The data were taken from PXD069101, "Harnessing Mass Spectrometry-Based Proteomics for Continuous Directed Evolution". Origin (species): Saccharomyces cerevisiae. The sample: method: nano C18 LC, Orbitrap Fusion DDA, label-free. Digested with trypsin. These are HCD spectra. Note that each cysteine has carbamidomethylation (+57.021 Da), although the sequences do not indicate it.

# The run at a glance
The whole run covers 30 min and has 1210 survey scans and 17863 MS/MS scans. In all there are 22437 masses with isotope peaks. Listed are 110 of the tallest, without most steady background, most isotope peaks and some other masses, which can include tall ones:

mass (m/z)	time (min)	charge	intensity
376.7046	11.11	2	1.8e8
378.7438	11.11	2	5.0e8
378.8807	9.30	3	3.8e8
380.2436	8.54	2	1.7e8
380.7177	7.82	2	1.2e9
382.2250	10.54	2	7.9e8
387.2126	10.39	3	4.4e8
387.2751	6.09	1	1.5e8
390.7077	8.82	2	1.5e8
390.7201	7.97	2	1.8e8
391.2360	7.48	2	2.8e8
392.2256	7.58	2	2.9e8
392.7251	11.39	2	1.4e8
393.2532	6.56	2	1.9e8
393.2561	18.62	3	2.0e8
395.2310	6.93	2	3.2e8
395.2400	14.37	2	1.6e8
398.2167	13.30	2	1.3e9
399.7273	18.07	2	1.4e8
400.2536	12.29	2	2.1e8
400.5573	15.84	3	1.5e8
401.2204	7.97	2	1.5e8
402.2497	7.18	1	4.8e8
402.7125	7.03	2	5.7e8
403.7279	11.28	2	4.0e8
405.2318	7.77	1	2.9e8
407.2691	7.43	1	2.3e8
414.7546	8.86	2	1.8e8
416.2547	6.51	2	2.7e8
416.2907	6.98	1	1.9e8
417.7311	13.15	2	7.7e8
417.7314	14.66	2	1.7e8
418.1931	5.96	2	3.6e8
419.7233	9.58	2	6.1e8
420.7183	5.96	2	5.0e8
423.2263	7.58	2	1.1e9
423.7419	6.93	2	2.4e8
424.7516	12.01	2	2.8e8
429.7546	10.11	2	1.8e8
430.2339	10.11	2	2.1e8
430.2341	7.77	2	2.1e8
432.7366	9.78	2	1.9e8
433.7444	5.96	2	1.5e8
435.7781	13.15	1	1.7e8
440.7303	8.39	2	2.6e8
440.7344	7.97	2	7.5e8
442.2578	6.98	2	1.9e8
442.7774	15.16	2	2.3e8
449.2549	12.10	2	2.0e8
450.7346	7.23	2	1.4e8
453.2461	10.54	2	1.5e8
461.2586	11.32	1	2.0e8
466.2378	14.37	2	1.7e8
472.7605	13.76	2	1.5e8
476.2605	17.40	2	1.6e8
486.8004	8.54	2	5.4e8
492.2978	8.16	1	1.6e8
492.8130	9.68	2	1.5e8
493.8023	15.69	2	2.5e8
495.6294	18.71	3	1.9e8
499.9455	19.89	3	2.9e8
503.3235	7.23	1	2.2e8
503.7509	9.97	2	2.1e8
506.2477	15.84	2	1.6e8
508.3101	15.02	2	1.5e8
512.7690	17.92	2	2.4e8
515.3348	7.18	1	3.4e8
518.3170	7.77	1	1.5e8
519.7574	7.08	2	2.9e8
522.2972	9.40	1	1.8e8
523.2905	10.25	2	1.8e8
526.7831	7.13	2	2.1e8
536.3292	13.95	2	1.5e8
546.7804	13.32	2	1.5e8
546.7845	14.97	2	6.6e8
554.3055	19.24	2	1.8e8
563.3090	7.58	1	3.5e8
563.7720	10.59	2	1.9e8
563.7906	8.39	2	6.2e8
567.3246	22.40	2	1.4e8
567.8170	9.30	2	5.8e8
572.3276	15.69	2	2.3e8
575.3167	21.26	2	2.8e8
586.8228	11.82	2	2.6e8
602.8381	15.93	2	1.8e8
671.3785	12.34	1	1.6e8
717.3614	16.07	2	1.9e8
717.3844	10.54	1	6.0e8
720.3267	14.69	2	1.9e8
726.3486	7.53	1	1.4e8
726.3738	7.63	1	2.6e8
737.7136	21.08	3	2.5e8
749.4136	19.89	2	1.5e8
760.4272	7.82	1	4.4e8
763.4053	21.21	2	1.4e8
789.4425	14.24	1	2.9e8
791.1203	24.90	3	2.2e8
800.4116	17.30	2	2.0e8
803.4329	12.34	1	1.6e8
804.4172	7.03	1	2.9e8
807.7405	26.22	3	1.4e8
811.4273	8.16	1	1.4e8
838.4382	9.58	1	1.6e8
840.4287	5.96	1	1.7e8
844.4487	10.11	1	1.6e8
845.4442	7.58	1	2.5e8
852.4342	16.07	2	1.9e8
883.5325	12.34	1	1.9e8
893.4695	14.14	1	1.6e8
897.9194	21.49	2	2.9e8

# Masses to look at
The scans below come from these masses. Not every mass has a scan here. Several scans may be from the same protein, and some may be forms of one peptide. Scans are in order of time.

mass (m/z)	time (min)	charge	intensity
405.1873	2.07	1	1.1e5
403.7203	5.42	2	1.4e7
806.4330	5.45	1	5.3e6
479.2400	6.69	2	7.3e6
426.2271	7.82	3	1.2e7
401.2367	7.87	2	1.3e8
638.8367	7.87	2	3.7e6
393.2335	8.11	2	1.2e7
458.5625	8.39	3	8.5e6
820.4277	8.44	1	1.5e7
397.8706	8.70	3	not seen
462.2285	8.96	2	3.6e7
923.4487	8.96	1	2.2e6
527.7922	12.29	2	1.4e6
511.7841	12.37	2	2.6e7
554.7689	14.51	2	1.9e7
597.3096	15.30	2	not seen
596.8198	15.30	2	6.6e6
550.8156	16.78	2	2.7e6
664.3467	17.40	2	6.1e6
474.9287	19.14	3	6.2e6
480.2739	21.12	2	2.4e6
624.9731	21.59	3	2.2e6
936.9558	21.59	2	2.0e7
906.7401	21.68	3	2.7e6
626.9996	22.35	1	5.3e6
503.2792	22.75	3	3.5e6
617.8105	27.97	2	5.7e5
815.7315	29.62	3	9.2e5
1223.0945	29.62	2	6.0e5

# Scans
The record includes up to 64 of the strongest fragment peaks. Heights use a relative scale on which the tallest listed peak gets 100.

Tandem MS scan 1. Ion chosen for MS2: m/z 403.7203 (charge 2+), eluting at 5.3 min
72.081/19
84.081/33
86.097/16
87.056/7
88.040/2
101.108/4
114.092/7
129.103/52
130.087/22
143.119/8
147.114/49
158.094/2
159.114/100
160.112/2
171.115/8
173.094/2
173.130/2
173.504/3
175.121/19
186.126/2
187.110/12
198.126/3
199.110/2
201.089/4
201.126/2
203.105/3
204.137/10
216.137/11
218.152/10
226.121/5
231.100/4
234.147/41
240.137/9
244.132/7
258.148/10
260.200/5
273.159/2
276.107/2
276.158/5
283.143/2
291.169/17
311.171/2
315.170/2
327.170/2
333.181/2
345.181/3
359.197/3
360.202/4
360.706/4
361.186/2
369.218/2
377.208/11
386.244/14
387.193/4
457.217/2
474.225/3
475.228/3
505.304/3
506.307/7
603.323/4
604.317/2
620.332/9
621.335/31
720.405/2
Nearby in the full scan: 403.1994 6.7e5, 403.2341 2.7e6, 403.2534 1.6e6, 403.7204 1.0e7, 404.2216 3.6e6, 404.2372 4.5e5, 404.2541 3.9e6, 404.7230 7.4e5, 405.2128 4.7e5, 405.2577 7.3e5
Peptide matches:
* SVDKTEK - 0.99
Peak annotations: 147.114: y1 | 276.158: y2 | 377.208: y3 | 505.304: y4 | 620.332: y5 | 360.202: y6^2 | 187.110: b2 | 129.103: y1-H2O | 130.087: y1-NH3 | 258.148: y2-H2O | 359.197: y3-H2O | 159.114: a2 | 327.170: int. DKT-H2O | 345.181: int. DKT | 474.225: int. DKTE | 72.081: imm. V | 84.081: imm. K-NH3 | 88.040: imm. D | 101.108: imm. K

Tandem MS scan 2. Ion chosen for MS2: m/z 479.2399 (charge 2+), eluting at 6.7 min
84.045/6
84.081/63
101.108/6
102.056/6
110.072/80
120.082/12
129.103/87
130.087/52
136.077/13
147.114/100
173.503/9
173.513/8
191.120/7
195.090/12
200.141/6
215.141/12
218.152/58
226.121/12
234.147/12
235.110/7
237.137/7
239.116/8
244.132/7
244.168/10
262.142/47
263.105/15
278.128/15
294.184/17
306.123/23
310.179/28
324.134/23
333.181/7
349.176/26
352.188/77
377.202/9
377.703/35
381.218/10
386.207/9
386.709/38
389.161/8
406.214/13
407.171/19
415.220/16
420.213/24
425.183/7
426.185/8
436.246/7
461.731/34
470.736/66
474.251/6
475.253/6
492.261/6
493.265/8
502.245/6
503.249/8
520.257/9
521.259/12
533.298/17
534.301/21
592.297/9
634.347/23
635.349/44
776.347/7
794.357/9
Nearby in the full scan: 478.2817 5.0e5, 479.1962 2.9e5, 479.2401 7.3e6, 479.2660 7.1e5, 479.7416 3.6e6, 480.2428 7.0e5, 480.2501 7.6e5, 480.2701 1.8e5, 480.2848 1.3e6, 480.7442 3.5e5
Peptide matches:
* EGHTLASDK - 0.99
Peak annotations: 147.114: y1 | 262.142: y2 | 349.176: y3 | 420.213: y4 | 533.298: y5 | 634.347: y6 | 386.207: y7^2 | 324.134: b3 | 425.183: b4 | 129.103: y1-H2O | 130.087: y1-NH3 | 244.132: y2-H2O | 377.202: y7-H2O^2 | 306.123: b3-H2O | 407.171: b4-H2O | 520.257: b5-H2O | 102.056: a1 | 84.045: imm. E-H2O | 84.081: imm. K-NH3 | 101.108: imm. K | 110.072: imm. H

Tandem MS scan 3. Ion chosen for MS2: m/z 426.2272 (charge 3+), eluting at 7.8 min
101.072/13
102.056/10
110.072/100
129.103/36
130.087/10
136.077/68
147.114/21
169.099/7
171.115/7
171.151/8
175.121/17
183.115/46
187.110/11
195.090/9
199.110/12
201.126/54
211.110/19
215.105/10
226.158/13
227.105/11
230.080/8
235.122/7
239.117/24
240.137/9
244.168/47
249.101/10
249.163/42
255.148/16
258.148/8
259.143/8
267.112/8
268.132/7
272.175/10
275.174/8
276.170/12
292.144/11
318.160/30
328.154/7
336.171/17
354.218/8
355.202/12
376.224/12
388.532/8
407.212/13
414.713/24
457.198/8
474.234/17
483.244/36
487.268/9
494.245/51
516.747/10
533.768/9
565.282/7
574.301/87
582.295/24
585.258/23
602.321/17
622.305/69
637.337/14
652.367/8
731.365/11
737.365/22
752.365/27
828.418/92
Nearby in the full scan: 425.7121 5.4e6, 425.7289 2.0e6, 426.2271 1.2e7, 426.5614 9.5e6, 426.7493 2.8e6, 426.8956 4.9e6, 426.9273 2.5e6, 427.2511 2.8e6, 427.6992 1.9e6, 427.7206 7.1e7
Peptide matches:
* IPTHPETEQPK - 0.99
Peak annotations: 147.114: y1 | 244.168: y2 | 602.321: y5 | 731.365: y6 | 828.418: y7 | 414.713: y7^2 | 483.244: y8^2 | 533.768: y9^2 | 582.295: y10^2 | 388.532: y10^3 | 129.103: y1-H2O | 130.087: y1-NH3 | 226.158: y2-H2O | 354.218: y3-H2O | 355.202: y3-NH3 | 474.234: y8-H2O^2 | 318.160: int. PTH-H2O | 328.154: int. PET | 336.171: int. PTH | 457.198: int. PETE | 585.258: int. PETEQ | 101.072: imm. Q | 102.056: imm. E | 110.072: imm. H

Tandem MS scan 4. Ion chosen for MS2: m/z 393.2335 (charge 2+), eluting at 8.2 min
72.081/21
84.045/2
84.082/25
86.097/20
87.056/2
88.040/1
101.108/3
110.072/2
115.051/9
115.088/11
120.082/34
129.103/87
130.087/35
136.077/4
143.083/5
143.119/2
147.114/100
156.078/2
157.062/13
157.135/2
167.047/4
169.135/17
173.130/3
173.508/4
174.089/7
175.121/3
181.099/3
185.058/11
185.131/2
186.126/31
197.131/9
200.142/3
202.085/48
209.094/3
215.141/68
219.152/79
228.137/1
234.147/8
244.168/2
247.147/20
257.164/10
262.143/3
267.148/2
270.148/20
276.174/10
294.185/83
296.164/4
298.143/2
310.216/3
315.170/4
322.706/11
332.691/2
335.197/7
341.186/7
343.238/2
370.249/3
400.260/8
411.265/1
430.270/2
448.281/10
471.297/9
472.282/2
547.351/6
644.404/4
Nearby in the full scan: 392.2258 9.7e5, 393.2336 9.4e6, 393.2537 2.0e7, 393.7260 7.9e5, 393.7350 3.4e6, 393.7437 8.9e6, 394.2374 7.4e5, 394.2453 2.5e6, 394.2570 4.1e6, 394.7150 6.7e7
Peptide matches: unknown

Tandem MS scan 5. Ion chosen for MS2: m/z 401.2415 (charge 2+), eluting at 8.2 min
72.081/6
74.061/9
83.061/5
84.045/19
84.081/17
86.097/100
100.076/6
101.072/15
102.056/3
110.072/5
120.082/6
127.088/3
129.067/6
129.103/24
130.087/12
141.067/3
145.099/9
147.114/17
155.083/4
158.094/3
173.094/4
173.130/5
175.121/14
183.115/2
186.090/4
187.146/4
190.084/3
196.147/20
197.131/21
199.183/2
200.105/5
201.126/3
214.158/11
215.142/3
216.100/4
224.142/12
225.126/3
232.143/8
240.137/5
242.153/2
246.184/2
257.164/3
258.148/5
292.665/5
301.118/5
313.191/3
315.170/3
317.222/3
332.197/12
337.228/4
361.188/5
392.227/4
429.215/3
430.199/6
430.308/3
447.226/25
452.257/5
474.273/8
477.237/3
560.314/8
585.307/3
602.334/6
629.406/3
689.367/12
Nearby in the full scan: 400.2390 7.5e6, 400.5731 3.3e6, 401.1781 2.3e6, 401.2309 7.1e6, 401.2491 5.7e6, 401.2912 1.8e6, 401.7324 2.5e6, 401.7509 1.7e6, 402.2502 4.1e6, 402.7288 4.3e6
Peptide matches:
* KAGRGNAK - 0.80
* anything else - 0.20
Peak annotations: 147.114: y1 | 332.197: y3 | 602.334: y6 | 257.164: b3 | 292.665: b6^2 | 129.103: y1-H2O | 130.087: y1-NH3 | 201.126: y2-NH3 | 315.170: y3-NH3 | 585.307: y6-NH3 | 183.115: b2-NH3 | 240.137: b3-NH3 | 392.227: parent-H2O^2 | 84.081: imm. K-NH3

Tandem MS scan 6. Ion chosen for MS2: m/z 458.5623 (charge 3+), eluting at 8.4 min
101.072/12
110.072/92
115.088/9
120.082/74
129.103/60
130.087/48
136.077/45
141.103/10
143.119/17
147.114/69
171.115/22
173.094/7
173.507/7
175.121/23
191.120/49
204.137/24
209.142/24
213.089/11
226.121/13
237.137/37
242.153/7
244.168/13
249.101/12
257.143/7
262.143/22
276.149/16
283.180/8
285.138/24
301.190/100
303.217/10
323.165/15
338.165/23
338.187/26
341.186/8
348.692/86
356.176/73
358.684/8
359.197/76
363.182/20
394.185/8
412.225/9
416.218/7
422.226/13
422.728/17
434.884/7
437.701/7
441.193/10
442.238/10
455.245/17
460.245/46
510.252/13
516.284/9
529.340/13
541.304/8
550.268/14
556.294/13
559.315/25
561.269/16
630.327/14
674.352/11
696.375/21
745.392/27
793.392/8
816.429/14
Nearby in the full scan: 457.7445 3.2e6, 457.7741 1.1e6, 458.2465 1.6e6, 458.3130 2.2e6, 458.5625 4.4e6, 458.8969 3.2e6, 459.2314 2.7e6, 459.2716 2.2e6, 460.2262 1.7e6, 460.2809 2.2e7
Peptide matches:
* APQHFYNSQPGK - 0.99
Peak annotations: 147.114: y1 | 204.137: y2 | 301.190: y3 | 516.284: y5 | 630.327: y6 | 793.392: y7 | 434.884: y11^3 | 129.103: y1-H2O | 130.087: y1-NH3 | 283.180: y3-H2O | 412.225: y4-NH3 | 141.103: a2 | 363.182: int. PQH | 510.252: int. PQHF | 101.072: imm. Q | 110.072: imm. H | 120.082: imm. F | 136.077: imm. Y
Probable second peptide in the scan: AFHVTPDK, 2+, precursor 457.74. Ions: 262.143: y2 | 356.176: b3 | 359.197: y3 | 455.245: b4 | 460.245: y4 | 556.294: b5 | 559.315: y5 | 696.375: y6

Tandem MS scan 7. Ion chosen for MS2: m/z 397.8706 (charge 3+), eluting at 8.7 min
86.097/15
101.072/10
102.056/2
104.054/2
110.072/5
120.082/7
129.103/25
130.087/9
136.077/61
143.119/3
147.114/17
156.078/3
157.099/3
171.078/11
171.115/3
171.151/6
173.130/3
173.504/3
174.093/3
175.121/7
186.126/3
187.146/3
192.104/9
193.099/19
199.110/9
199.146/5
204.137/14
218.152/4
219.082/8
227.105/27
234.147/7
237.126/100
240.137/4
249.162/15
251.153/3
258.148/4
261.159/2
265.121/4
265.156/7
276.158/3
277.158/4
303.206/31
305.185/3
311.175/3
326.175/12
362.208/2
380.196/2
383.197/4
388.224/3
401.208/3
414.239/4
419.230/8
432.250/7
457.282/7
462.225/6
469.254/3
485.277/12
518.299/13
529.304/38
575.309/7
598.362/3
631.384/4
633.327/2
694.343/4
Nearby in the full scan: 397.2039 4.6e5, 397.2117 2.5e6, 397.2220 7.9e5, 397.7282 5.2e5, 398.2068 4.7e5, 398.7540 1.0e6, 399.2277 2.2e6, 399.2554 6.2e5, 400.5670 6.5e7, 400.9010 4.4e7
Peptide matches:
* DMAGTMKPAAAK - 0.65
* anything else - 0.35
Peak annotations: 147.114: y1 | 218.152: y2 | 457.282: y5 | 129.103: y1-H2O | 130.087: y1-NH3 | 219.082: a2 | 104.054: imm. M

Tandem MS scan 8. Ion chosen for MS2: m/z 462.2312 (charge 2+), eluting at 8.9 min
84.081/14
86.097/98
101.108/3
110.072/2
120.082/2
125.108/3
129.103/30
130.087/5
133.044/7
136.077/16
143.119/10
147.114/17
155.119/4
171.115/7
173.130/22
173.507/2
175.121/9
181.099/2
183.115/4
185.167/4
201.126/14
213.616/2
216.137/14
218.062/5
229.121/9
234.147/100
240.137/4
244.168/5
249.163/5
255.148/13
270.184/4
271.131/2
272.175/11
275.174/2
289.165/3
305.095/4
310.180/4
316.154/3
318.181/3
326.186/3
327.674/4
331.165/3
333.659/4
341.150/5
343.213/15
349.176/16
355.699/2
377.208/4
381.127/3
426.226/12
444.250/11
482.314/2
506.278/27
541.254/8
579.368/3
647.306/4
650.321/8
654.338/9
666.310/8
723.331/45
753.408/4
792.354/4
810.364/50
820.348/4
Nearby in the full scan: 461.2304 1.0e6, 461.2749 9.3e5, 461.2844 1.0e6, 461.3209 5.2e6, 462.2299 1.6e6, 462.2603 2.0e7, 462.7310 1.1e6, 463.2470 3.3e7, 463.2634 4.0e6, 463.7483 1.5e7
Peptide matches:
* LSGCYAPR - 0.90
* LYDDVNGK - 0.05
More than one sequence is compatible with the scan.
Peak annotations, taking the likeliest candidate: 175.121: y1 | 272.175: y2 | 343.213: y3 | 506.278: y4 | 666.310: y5 | 333.659: y5^2 | 723.331: y6 | 810.364: y7 | 201.126: b2 | 255.148: y2-NH3 | 326.186: y3-NH3 | 792.354: y7-H2O | 183.115: b2-H2O | 240.137: b3-H2O | 173.130: a2 | 218.062: int. GC | 305.095: int. SGC | 381.127: int. GCY | 86.097: imm. L/I | 133.044: imm. C(cam) | 136.077: imm. Y

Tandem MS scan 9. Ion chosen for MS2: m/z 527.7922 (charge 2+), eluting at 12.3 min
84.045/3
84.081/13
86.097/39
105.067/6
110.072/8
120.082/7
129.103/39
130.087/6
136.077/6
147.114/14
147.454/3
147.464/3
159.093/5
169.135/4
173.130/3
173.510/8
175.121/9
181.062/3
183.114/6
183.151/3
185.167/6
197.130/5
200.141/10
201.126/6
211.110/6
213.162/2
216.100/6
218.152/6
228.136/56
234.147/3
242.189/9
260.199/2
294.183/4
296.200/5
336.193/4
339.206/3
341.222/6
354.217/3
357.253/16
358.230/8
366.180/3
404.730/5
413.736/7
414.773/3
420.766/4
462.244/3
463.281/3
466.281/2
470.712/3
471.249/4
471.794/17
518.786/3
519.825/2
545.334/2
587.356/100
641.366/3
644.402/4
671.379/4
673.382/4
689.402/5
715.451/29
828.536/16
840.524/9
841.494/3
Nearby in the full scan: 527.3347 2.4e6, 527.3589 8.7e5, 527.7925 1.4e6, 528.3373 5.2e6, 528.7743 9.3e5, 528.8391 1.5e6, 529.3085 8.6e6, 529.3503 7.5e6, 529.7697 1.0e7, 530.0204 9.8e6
Peptide matches:
* IDHTIAWAK - 0.99
Peak annotations: 147.114: y1 | 218.152: y2 | 689.402: y6 | 413.736: y7^2 | 471.249: y8^2 | 366.180: b3 | 129.103: y1-H2O | 130.087: y1-NH3 | 200.141: y2-H2O | 404.730: y7-H2O^2 | 462.244: y8-H2O^2 | 211.110: b2-H2O | 201.126: a2 | 518.786: parent-H2O^2 | 84.081: imm. K-NH3 | 86.097: imm. L/I | 110.072: imm. H | 159.093: imm. W

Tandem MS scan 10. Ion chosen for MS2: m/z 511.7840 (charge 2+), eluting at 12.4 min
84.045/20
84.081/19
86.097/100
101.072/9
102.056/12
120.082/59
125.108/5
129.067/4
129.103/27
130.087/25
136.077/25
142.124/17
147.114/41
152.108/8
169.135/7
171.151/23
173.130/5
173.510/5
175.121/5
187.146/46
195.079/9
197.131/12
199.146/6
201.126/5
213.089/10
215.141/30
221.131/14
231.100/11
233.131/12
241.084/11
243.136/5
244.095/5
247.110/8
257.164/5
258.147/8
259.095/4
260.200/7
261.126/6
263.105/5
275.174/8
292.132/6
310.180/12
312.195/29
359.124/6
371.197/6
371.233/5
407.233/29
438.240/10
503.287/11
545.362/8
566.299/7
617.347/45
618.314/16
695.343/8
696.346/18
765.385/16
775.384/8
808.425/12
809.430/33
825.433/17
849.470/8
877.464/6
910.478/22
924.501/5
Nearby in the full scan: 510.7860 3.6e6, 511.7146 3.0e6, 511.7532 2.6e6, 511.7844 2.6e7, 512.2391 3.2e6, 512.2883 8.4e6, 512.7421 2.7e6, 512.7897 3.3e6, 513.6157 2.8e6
Peptide matches:
* LTLEQYQK - 0.99
Peak annotations: 147.114: y1 | 275.174: y2 | 438.240: y3 | 566.299: y4 | 695.343: y5 | 808.425: y6 | 215.141: b2 | 129.103: y1-H2O | 130.087: y1-NH3 | 257.164: y2-H2O | 258.147: y2-NH3 | 197.131: b2-H2O | 187.146: a2 | 371.197: int. LEQ | 84.045: imm. E-H2O | 84.081: imm. K-NH3 | 86.097: imm. L/I | 101.072: imm. Q | 102.056: imm. E | 136.077: imm. Y

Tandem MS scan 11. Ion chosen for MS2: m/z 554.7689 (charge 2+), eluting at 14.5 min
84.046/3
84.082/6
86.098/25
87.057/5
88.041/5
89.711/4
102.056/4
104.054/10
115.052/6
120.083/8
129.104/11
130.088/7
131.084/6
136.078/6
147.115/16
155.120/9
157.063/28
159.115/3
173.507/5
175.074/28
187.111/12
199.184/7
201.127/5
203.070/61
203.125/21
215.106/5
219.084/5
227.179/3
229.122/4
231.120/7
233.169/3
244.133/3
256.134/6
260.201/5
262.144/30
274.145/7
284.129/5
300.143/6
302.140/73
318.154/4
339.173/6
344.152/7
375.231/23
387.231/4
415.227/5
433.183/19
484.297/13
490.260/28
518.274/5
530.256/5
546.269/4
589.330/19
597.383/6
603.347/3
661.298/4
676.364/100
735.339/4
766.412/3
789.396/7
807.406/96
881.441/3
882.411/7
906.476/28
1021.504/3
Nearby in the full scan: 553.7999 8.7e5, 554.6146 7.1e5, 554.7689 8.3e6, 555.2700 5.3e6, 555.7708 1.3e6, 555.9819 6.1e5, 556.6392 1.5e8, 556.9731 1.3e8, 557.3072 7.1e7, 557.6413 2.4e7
Peptide matches:
* SDVMSVDIDK - 0.99
Peak annotations: 147.115: y1 | 262.144: y2 | 375.231: y3 | 490.260: y4 | 589.330: y5 | 676.364: y6 | 807.406: y7 | 906.476: y8 | 1021.504: y9 | 203.070: b2 | 302.140: b3 | 433.183: b4 | 129.104: y1-H2O | 130.088: y1-NH3 | 244.133: y2-H2O | 789.396: y7-H2O | 284.129: b3-H2O | 175.074: a2 | 274.145: a3 | 159.115: int. SV-CO | 187.111: int. SV | 201.127: int. DI-CO | 203.125: int. VM-CO | 215.106: int. DV | 219.084: int. MS | 229.122: int. DI | 231.120: int. VM | 300.143: int. VMS-H2O | 318.154: int. VMS | 344.152: int. DID | 415.227: int. SVDI | 84.082: imm. K-NH3 | 86.098: imm. L/I | 88.041: imm. D | 104.054: imm. M

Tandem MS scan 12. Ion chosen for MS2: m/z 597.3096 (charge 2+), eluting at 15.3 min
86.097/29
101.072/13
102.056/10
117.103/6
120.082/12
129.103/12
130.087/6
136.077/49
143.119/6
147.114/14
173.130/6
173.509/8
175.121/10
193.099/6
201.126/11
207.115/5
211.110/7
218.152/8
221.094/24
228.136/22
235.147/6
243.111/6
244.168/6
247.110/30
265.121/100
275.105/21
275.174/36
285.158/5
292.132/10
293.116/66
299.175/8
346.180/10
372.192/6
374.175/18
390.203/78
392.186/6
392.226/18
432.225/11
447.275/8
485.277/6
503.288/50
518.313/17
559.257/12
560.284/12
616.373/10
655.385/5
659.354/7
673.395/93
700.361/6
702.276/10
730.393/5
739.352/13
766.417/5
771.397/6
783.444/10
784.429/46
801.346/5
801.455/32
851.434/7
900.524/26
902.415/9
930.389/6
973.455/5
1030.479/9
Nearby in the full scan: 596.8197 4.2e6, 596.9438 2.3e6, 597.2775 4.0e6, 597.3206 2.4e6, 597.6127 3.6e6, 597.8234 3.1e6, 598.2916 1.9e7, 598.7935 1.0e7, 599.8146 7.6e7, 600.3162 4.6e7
Peptide matches:
* EYVEGILN(deam)GAK - 0.99
Peak annotations: 147.114: y1 | 218.152: y2 | 275.174: y3 | 390.203: y4 | 503.288: y5 | 616.373: y6 | 673.395: y7 | 293.116: b2 | 392.186: b3 | 129.103: y1-H2O | 130.087: y1-NH3 | 201.126: y2-NH3 | 372.192: y4-H2O | 784.429: y8-H2O | 275.105: b2-H2O | 374.175: b3-H2O | 902.415: b8-NH3 | 1030.479: b10-NH3 | 102.056: a1 | 265.121: a2 | 86.097: imm. L/I | 136.077: imm. Y

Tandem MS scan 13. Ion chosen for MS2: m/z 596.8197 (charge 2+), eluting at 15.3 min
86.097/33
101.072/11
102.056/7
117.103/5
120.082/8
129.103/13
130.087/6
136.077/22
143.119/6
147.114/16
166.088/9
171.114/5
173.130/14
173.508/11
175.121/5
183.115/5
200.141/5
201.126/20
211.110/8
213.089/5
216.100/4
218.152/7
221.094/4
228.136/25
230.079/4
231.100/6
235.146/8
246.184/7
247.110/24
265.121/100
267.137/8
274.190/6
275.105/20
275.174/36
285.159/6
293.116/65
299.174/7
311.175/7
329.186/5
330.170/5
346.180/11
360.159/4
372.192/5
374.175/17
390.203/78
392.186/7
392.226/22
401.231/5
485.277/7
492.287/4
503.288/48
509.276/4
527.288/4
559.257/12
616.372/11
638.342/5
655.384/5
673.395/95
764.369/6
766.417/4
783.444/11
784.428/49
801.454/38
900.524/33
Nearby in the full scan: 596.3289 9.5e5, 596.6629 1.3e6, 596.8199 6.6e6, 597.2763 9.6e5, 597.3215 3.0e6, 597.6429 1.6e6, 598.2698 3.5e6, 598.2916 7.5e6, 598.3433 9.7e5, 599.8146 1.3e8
Relative to scan 12, this peptide measures about 0.98 Da lighter. Recurring here: scan 12's b2, b3, y1, y2 and y3.
Peptide matches:
* EYVEGILNGAK - 0.99
Peak annotations: 147.114: y1 | 218.152: y2 | 275.174: y3 | 801.454: y8 | 401.231: y8^2 | 900.524: y9 | 293.116: b2 | 392.186: b3 | 129.103: y1-H2O | 130.087: y1-NH3 | 200.141: y2-H2O | 201.126: y2-NH3 | 372.192: y4-NH3 | 485.277: y5-NH3 | 655.384: y7-NH3 | 783.444: y8-H2O | 784.428: y8-NH3 | 392.226: y8-H2O^2 | 275.105: b2-H2O | 374.175: b3-H2O | 102.056: a1 | 265.121: a2 | 143.119: int. GI-CO | 171.114: int. GI | 228.136: int. LN | 285.159: int. LNG | 86.097: imm. L/I | 136.077: imm. Y

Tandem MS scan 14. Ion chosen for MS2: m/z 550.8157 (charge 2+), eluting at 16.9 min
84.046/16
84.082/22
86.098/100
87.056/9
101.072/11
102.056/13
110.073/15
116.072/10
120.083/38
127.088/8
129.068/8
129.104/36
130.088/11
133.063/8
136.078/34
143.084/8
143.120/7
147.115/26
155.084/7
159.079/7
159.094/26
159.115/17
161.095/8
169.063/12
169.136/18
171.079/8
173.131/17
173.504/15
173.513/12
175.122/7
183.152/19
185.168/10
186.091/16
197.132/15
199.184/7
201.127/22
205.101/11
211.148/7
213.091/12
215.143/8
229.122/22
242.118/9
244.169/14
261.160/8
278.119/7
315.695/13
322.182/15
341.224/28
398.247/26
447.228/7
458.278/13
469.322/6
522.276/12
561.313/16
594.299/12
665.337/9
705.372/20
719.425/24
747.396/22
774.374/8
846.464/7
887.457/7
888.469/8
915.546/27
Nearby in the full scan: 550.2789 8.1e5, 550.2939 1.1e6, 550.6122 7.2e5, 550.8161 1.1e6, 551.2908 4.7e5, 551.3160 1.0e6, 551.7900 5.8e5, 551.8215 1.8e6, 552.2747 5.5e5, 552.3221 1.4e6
Peptide matches:
* GQPVAVLSAMK - 0.90
Peak annotations: 147.115: y1 | 719.425: y7 | 915.546: y9 | 458.278: y9^2 | 186.091: b2 | 129.104: y1-H2O | 130.088: y1-NH3 | 169.063: b2-NH3 | 84.046: imm. Q-NH3 | 84.082: imm. K-NH3 | 86.098: imm. L/I | 101.072: imm. Q

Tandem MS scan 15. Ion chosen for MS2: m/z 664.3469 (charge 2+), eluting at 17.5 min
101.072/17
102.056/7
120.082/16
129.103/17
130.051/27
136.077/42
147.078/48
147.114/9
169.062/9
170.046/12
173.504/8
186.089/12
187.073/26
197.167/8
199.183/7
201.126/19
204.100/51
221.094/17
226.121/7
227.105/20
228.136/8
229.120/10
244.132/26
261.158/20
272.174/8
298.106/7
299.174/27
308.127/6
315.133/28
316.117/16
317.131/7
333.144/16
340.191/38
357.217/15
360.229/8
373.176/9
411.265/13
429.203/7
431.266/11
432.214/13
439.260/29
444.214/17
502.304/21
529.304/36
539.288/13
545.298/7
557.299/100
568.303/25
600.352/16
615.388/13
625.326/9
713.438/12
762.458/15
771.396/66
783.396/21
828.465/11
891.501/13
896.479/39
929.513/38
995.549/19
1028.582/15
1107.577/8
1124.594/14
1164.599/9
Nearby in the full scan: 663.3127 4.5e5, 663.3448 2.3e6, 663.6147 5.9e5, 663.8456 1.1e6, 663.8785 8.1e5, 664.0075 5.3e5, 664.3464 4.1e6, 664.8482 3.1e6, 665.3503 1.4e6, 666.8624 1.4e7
Peptide matches:
* KDEAIPELVEGQ - 0.99
Peak annotations: 147.078: y1 | 204.100: y2 | 333.144: y3 | 432.214: y4 | 545.298: y5 | 771.396: y7 | 244.132: b2 | 373.176: b3 | 444.214: b4 | 557.299: b5 | 783.396: b7 | 896.479: b8 | 995.549: b9 | 1124.594: b10 | 130.051: y1-NH3 | 186.089: y2-H2O | 187.073: y2-NH3 | 315.133: y3-H2O | 316.117: y3-NH3 | 226.121: b2-H2O | 227.105: b2-NH3 | 539.288: b5-H2O | 1107.577: b10-NH3 | 1164.599: b11-NH3 | 529.304: a5 | 201.126: int. VE-CO | 229.120: int. VE | 340.191: int. IPE | 429.203: int. DEAI | 439.260: int. PELV | 568.303: int. PELVE | 625.326: int. PELVEG | 101.072: imm. Q | 102.056: imm. E

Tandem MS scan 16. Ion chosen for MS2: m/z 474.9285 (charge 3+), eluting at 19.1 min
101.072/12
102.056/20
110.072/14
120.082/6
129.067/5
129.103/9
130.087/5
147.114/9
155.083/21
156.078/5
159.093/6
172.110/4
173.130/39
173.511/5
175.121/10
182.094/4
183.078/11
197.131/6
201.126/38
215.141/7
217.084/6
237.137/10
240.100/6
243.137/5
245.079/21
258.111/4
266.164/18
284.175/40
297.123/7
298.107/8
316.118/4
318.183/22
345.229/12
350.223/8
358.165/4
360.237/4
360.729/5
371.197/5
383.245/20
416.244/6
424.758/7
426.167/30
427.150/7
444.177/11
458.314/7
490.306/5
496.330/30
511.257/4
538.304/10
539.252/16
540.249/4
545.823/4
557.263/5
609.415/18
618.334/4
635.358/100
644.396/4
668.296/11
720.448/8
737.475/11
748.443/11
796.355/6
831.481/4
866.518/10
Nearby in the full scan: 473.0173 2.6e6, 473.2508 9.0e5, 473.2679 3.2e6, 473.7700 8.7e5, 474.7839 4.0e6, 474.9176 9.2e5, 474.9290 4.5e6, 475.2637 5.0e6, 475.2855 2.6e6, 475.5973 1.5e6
Peptide matches:
* QADEIEQILVHK - 0.99
Peak annotations: 147.114: y1 | 284.175: y2 | 383.245: y3 | 496.330: y4 | 609.415: y5 | 737.475: y6 | 866.518: y7 | 490.306: y8^2 | 444.177: b4 | 557.263: b5 | 129.103: y1-H2O | 130.087: y1-NH3 | 266.164: y2-H2O | 720.448: y6-NH3 | 360.729: y6-NH3^2 | 424.758: y7-H2O^2 | 545.823: y9-H2O^2 | 182.094: b2-H2O | 183.078: b2-NH3 | 297.123: b3-H2O | 298.107: b3-NH3 | 426.167: b4-H2O | 427.150: b4-NH3 | 539.252: b5-H2O | 668.296: b6-H2O | 796.355: b7-H2O | 101.072: a1 | 172.110: a2 | 215.141: int. EI-CO | 217.084: int. DE-CO | 237.137: int. VH | 240.100: int. EQ-H2O | 243.137: int. EI | 245.079: int. DE | 258.111: int. EQ | 316.118: int. ADE | 350.223: int. LVH | 358.165: int. DEI | 371.197: int. IEQ | 102.056: imm. E | 110.072: imm. H

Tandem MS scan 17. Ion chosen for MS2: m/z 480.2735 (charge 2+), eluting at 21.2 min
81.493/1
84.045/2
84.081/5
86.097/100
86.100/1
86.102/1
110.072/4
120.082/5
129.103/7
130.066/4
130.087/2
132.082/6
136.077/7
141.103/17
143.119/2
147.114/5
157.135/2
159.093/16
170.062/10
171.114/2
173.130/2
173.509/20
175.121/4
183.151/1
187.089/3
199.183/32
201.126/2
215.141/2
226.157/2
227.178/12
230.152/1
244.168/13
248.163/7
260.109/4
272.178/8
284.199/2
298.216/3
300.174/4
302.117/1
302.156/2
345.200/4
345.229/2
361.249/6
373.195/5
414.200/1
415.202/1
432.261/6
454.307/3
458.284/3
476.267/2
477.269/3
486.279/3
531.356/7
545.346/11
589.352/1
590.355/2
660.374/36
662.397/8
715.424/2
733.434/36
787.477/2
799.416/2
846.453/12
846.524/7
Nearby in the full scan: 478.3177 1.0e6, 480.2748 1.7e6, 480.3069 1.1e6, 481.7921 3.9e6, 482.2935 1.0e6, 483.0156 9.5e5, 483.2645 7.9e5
Peptide matches:
* IWDISGLR - 0.99
Peak annotations: 175.121: y1 | 345.229: y3 | 432.261: y4 | 545.346: y5 | 660.374: y6 | 846.453: y7 | 300.174: b2 | 415.202: b3 | 272.178: a2 | 143.119: int. GL-CO | 171.114: int. GL | 173.130: int. IS-CO | 201.126: int. IS | 302.117: int. WD | 86.097: imm. L/I | 159.093: imm. W

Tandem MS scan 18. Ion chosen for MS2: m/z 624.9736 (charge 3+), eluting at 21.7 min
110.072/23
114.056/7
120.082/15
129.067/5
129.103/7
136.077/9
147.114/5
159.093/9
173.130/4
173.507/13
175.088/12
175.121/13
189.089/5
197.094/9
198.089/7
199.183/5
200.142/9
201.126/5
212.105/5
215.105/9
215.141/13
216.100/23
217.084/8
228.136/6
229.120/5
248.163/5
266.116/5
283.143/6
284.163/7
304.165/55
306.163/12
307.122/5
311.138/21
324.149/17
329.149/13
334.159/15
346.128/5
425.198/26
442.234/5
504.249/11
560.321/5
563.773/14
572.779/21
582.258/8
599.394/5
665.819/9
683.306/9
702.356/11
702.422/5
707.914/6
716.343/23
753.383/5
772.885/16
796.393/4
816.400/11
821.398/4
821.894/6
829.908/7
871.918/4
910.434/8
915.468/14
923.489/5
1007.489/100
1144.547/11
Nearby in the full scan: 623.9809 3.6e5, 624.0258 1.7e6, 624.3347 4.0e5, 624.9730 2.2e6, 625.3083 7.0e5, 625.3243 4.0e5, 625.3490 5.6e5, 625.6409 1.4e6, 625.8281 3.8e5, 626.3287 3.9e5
Peptide matches:
* (ac)-ATNITWHPNLTYDER - 0.99
Peak annotations: 175.121: y1 | 304.165: y2 | 582.258: y4 | 683.306: y5 | 796.393: y6 | 910.434: y7 | 1007.489: y8 | 504.249: y8^2 | 1144.547: y9 | 572.779: y9^2 | 665.819: y10^2 | 716.343: y11^2 | 772.885: y12^2 | 829.908: y13^2 | 114.056: b1 | 215.105: b2 | 329.149: b3 | 442.234: b4 | 563.773: y9-H2O^2 | 821.398: y13-NH3^2 | 871.918: y14-NH3^2 | 197.094: b2-H2O | 311.138: b3-H2O | 425.198: b7-NH3^2 | 198.089: int. TN-H2O | 200.142: int. NI-CO | 212.105: int. PN | 215.141: int. IT | 216.100: int. TN | 228.136: int. NI | 324.149: int. WH | 110.072: imm. H | 136.077: imm. Y | 159.093: imm. W | 821.894: y13-NH3^2+i

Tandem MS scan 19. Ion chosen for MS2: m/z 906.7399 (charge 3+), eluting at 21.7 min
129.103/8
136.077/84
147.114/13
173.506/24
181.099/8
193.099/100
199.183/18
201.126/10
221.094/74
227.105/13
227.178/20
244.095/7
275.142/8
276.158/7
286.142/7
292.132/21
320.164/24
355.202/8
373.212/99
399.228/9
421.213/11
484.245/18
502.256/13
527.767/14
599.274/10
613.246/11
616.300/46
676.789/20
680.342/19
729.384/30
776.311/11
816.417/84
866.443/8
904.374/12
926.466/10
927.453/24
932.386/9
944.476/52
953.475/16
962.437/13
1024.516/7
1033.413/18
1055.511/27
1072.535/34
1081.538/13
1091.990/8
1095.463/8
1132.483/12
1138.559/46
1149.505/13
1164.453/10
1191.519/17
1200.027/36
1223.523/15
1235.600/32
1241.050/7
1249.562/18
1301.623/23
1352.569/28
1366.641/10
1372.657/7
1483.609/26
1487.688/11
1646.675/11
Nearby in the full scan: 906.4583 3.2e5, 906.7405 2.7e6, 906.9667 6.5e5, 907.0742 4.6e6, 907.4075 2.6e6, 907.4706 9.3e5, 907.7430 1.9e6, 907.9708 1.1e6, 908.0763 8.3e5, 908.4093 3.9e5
Peptide matches:
* GYVTDMQHYQEMYQQSINEPEK - 0.99
Peak annotations: 147.114: y1 | 276.158: y2 | 373.212: y3 | 502.256: y4 | 616.300: y5 | 729.384: y6 | 816.417: y7 | 944.476: y8 | 1072.535: y9 | 1235.600: y10 | 1366.641: y11 | 962.437: y15^2 | 1091.990: y17^2 | 1149.505: y18^2 | 1200.027: y19^2 | 1249.562: y20^2 | 221.094: b2 | 320.164: b3 | 421.213: b4 | 1095.463: b9 | 1223.523: b10 | 1352.569: b11 | 676.789: b11^2 | 1483.609: b12 | 1646.675: b13 | 129.103: y1-H2O | 355.202: y3-H2O | 484.245: y4-H2O | 599.274: y5-NH3 | 926.466: y8-H2O | 927.453: y8-NH3 | 1055.511: y9-NH3 | 527.767: y9-H2O^2 | 1191.519: y19-NH3^2 | 1241.050: y20-NH3^2 | 193.099: a2 | 201.126: int. VT | 227.105: int. EP | 244.095: int. NE | 292.132: int. YQ | 136.077: imm. Y

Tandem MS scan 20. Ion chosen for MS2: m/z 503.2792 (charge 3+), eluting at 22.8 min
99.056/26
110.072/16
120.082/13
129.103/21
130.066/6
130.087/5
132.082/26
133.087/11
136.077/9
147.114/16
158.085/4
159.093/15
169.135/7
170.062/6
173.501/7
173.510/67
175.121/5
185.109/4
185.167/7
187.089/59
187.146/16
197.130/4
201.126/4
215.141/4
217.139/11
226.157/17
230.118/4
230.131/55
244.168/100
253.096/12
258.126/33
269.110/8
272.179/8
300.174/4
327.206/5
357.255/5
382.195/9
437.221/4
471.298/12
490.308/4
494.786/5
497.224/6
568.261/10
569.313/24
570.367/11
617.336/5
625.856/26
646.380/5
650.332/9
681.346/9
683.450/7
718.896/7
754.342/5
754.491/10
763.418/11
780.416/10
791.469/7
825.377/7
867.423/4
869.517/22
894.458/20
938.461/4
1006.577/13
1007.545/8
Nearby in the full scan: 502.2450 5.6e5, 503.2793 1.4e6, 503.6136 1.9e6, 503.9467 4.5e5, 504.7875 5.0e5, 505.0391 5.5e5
Peptide matches: unknown

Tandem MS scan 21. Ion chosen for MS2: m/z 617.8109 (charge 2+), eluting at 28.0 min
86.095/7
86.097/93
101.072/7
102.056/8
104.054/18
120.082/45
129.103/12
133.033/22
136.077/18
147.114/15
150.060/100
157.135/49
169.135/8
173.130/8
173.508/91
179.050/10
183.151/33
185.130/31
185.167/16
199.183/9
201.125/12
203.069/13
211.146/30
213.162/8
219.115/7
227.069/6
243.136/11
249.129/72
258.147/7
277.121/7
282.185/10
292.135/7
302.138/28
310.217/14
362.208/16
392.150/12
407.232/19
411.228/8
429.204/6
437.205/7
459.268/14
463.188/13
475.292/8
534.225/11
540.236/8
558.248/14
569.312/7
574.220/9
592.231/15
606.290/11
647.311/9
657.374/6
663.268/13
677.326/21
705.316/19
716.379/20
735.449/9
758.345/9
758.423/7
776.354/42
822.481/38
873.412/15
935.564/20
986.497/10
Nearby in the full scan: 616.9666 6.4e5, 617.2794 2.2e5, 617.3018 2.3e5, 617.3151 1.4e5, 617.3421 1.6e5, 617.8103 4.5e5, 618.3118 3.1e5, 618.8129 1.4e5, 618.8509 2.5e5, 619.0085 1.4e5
Peptide matches:
* ALEDEFAPIVM - 0.99
Peak annotations: 150.060: y1 | 249.129: y2 | 459.268: y4 | 185.130: b2 | 429.204: b4 | 558.248: b5 | 705.316: b6 | 776.354: b7 | 873.412: b8 | 986.497: b9 | 540.236: b5-H2O | 758.345: b7-H2O | 157.135: a2 | 183.151: int. PI-CO | 185.167: int. IV-CO | 211.146: int. PI | 213.162: int. IV | 219.115: int. FA | 243.136: int. LE | 277.121: int. EF | 282.185: int. API | 310.217: int. PIV | 392.150: int. DEF | 463.188: int. DEFA | 86.097: imm. L/I | 102.056: imm. E | 104.054: imm. M | 120.082: imm. F

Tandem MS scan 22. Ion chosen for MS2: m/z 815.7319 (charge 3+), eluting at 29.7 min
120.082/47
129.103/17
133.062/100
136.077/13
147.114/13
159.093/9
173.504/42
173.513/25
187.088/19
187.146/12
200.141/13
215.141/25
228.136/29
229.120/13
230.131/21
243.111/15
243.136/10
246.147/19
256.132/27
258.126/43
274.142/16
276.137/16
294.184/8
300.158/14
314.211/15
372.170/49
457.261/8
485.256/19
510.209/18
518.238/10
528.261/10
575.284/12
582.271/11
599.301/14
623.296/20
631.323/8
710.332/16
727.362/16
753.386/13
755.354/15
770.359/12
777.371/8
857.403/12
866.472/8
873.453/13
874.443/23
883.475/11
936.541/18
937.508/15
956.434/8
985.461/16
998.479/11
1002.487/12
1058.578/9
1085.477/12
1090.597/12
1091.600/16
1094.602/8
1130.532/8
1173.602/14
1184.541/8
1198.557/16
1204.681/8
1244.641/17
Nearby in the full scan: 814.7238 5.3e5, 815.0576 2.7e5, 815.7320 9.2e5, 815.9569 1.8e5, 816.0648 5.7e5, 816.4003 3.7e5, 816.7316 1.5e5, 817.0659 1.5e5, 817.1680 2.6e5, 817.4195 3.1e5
Peptide matches:
* AWNLNQFQIEADFIGHNSNIN - 0.99
Peak annotations: 133.062: y1 | 246.147: y2 | 755.354: y7 | 1130.532: y10 | 258.126: b2 | 372.170: b3 | 485.256: b4 | 599.301: b5 | 727.362: b6 | 1002.487: b8 | 228.136: y2-H2O | 229.120: y2-NH3 | 998.479: y9-NH3 | 1184.541: y11-NH3 | 777.371: y14-H2O^2 | 582.271: b5-NH3 | 710.332: b6-NH3 | 857.403: b7-NH3 | 985.461: b8-NH3 | 230.131: a2 | 457.261: a4 | 215.141: int. IE-CO | 243.111: int. NQ | 243.136: int. IE | 276.137: int. QF | 518.238: int. NQFQ | 528.261: int. WNLN | 120.082: imm. F | 159.093: imm. W

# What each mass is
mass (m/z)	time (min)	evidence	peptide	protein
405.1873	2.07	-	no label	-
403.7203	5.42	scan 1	SVDKTEK	TEF1
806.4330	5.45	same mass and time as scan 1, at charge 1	SVDKTEK	TEF1
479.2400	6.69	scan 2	EGHTLASDK	GLK1
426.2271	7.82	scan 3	IPTHPETEQPK	NSR1
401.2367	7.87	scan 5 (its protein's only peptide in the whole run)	KAGRGNAK (uncertain)	SQS1, if the peptide is right (rests on one peptide)
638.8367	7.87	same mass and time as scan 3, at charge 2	IPTHPETEQPK	NSR1
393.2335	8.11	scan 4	no label	-
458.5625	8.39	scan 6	APQHFYNSQPGK	ACS2
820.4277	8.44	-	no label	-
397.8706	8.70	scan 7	DMAGTMKPAAAK (uncertain)	PYC1 (or a close relative), if the peptide is right
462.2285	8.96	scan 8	LSGCYAPR	RPS4B
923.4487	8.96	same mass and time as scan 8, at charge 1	LSGCYAPR	RPS4B
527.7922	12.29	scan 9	IDHTIAWAK	UBA1
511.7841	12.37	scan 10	LTLEQYQK	ARG4
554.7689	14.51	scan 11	SDVMSVDIDK	ASC1
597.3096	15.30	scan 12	EYVEGILN(deam)GAK	TRP5 (or a close relative)
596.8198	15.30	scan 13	EYVEGILNGAK	TRP5 (or a close relative)
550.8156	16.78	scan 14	GQPVAVLSAMK	PYC1
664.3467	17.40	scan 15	KDEAIPELVEGQ	EGD1
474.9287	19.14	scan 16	QADEIEQILVHK	ARC19
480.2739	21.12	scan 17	IWDISGLR	COP1
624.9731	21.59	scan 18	(ac)-ATNITWHPNLTYDER	MET14
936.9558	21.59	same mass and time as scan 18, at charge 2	(ac)-ATNITWHPNLTYDER	MET14
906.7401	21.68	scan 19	GYVTDMQHYQEMYQQSINEPEK	ACS2
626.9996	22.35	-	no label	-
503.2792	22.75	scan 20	no label	-
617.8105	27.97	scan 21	ALEDEFAPIVM	RVB2
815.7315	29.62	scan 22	AWNLNQFQIEADFIGHNSNIN	ASC1
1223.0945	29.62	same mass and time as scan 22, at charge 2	AWNLNQFQIEADFIGHNSNIN	ASC1

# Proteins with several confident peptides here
- Scans 6 and 19: 2 peptides of Acetyl-coenzyme A synthetase 2 (ACS2, P52910). These scans cover residues 20-53 of its 683 residues.
- Scans 11 and 22: 2 peptides of Small ribosomal subunit protein RACK1 (ASC1, P38011). These scans cover residues 108-117 and 180-200 of its 319 residues.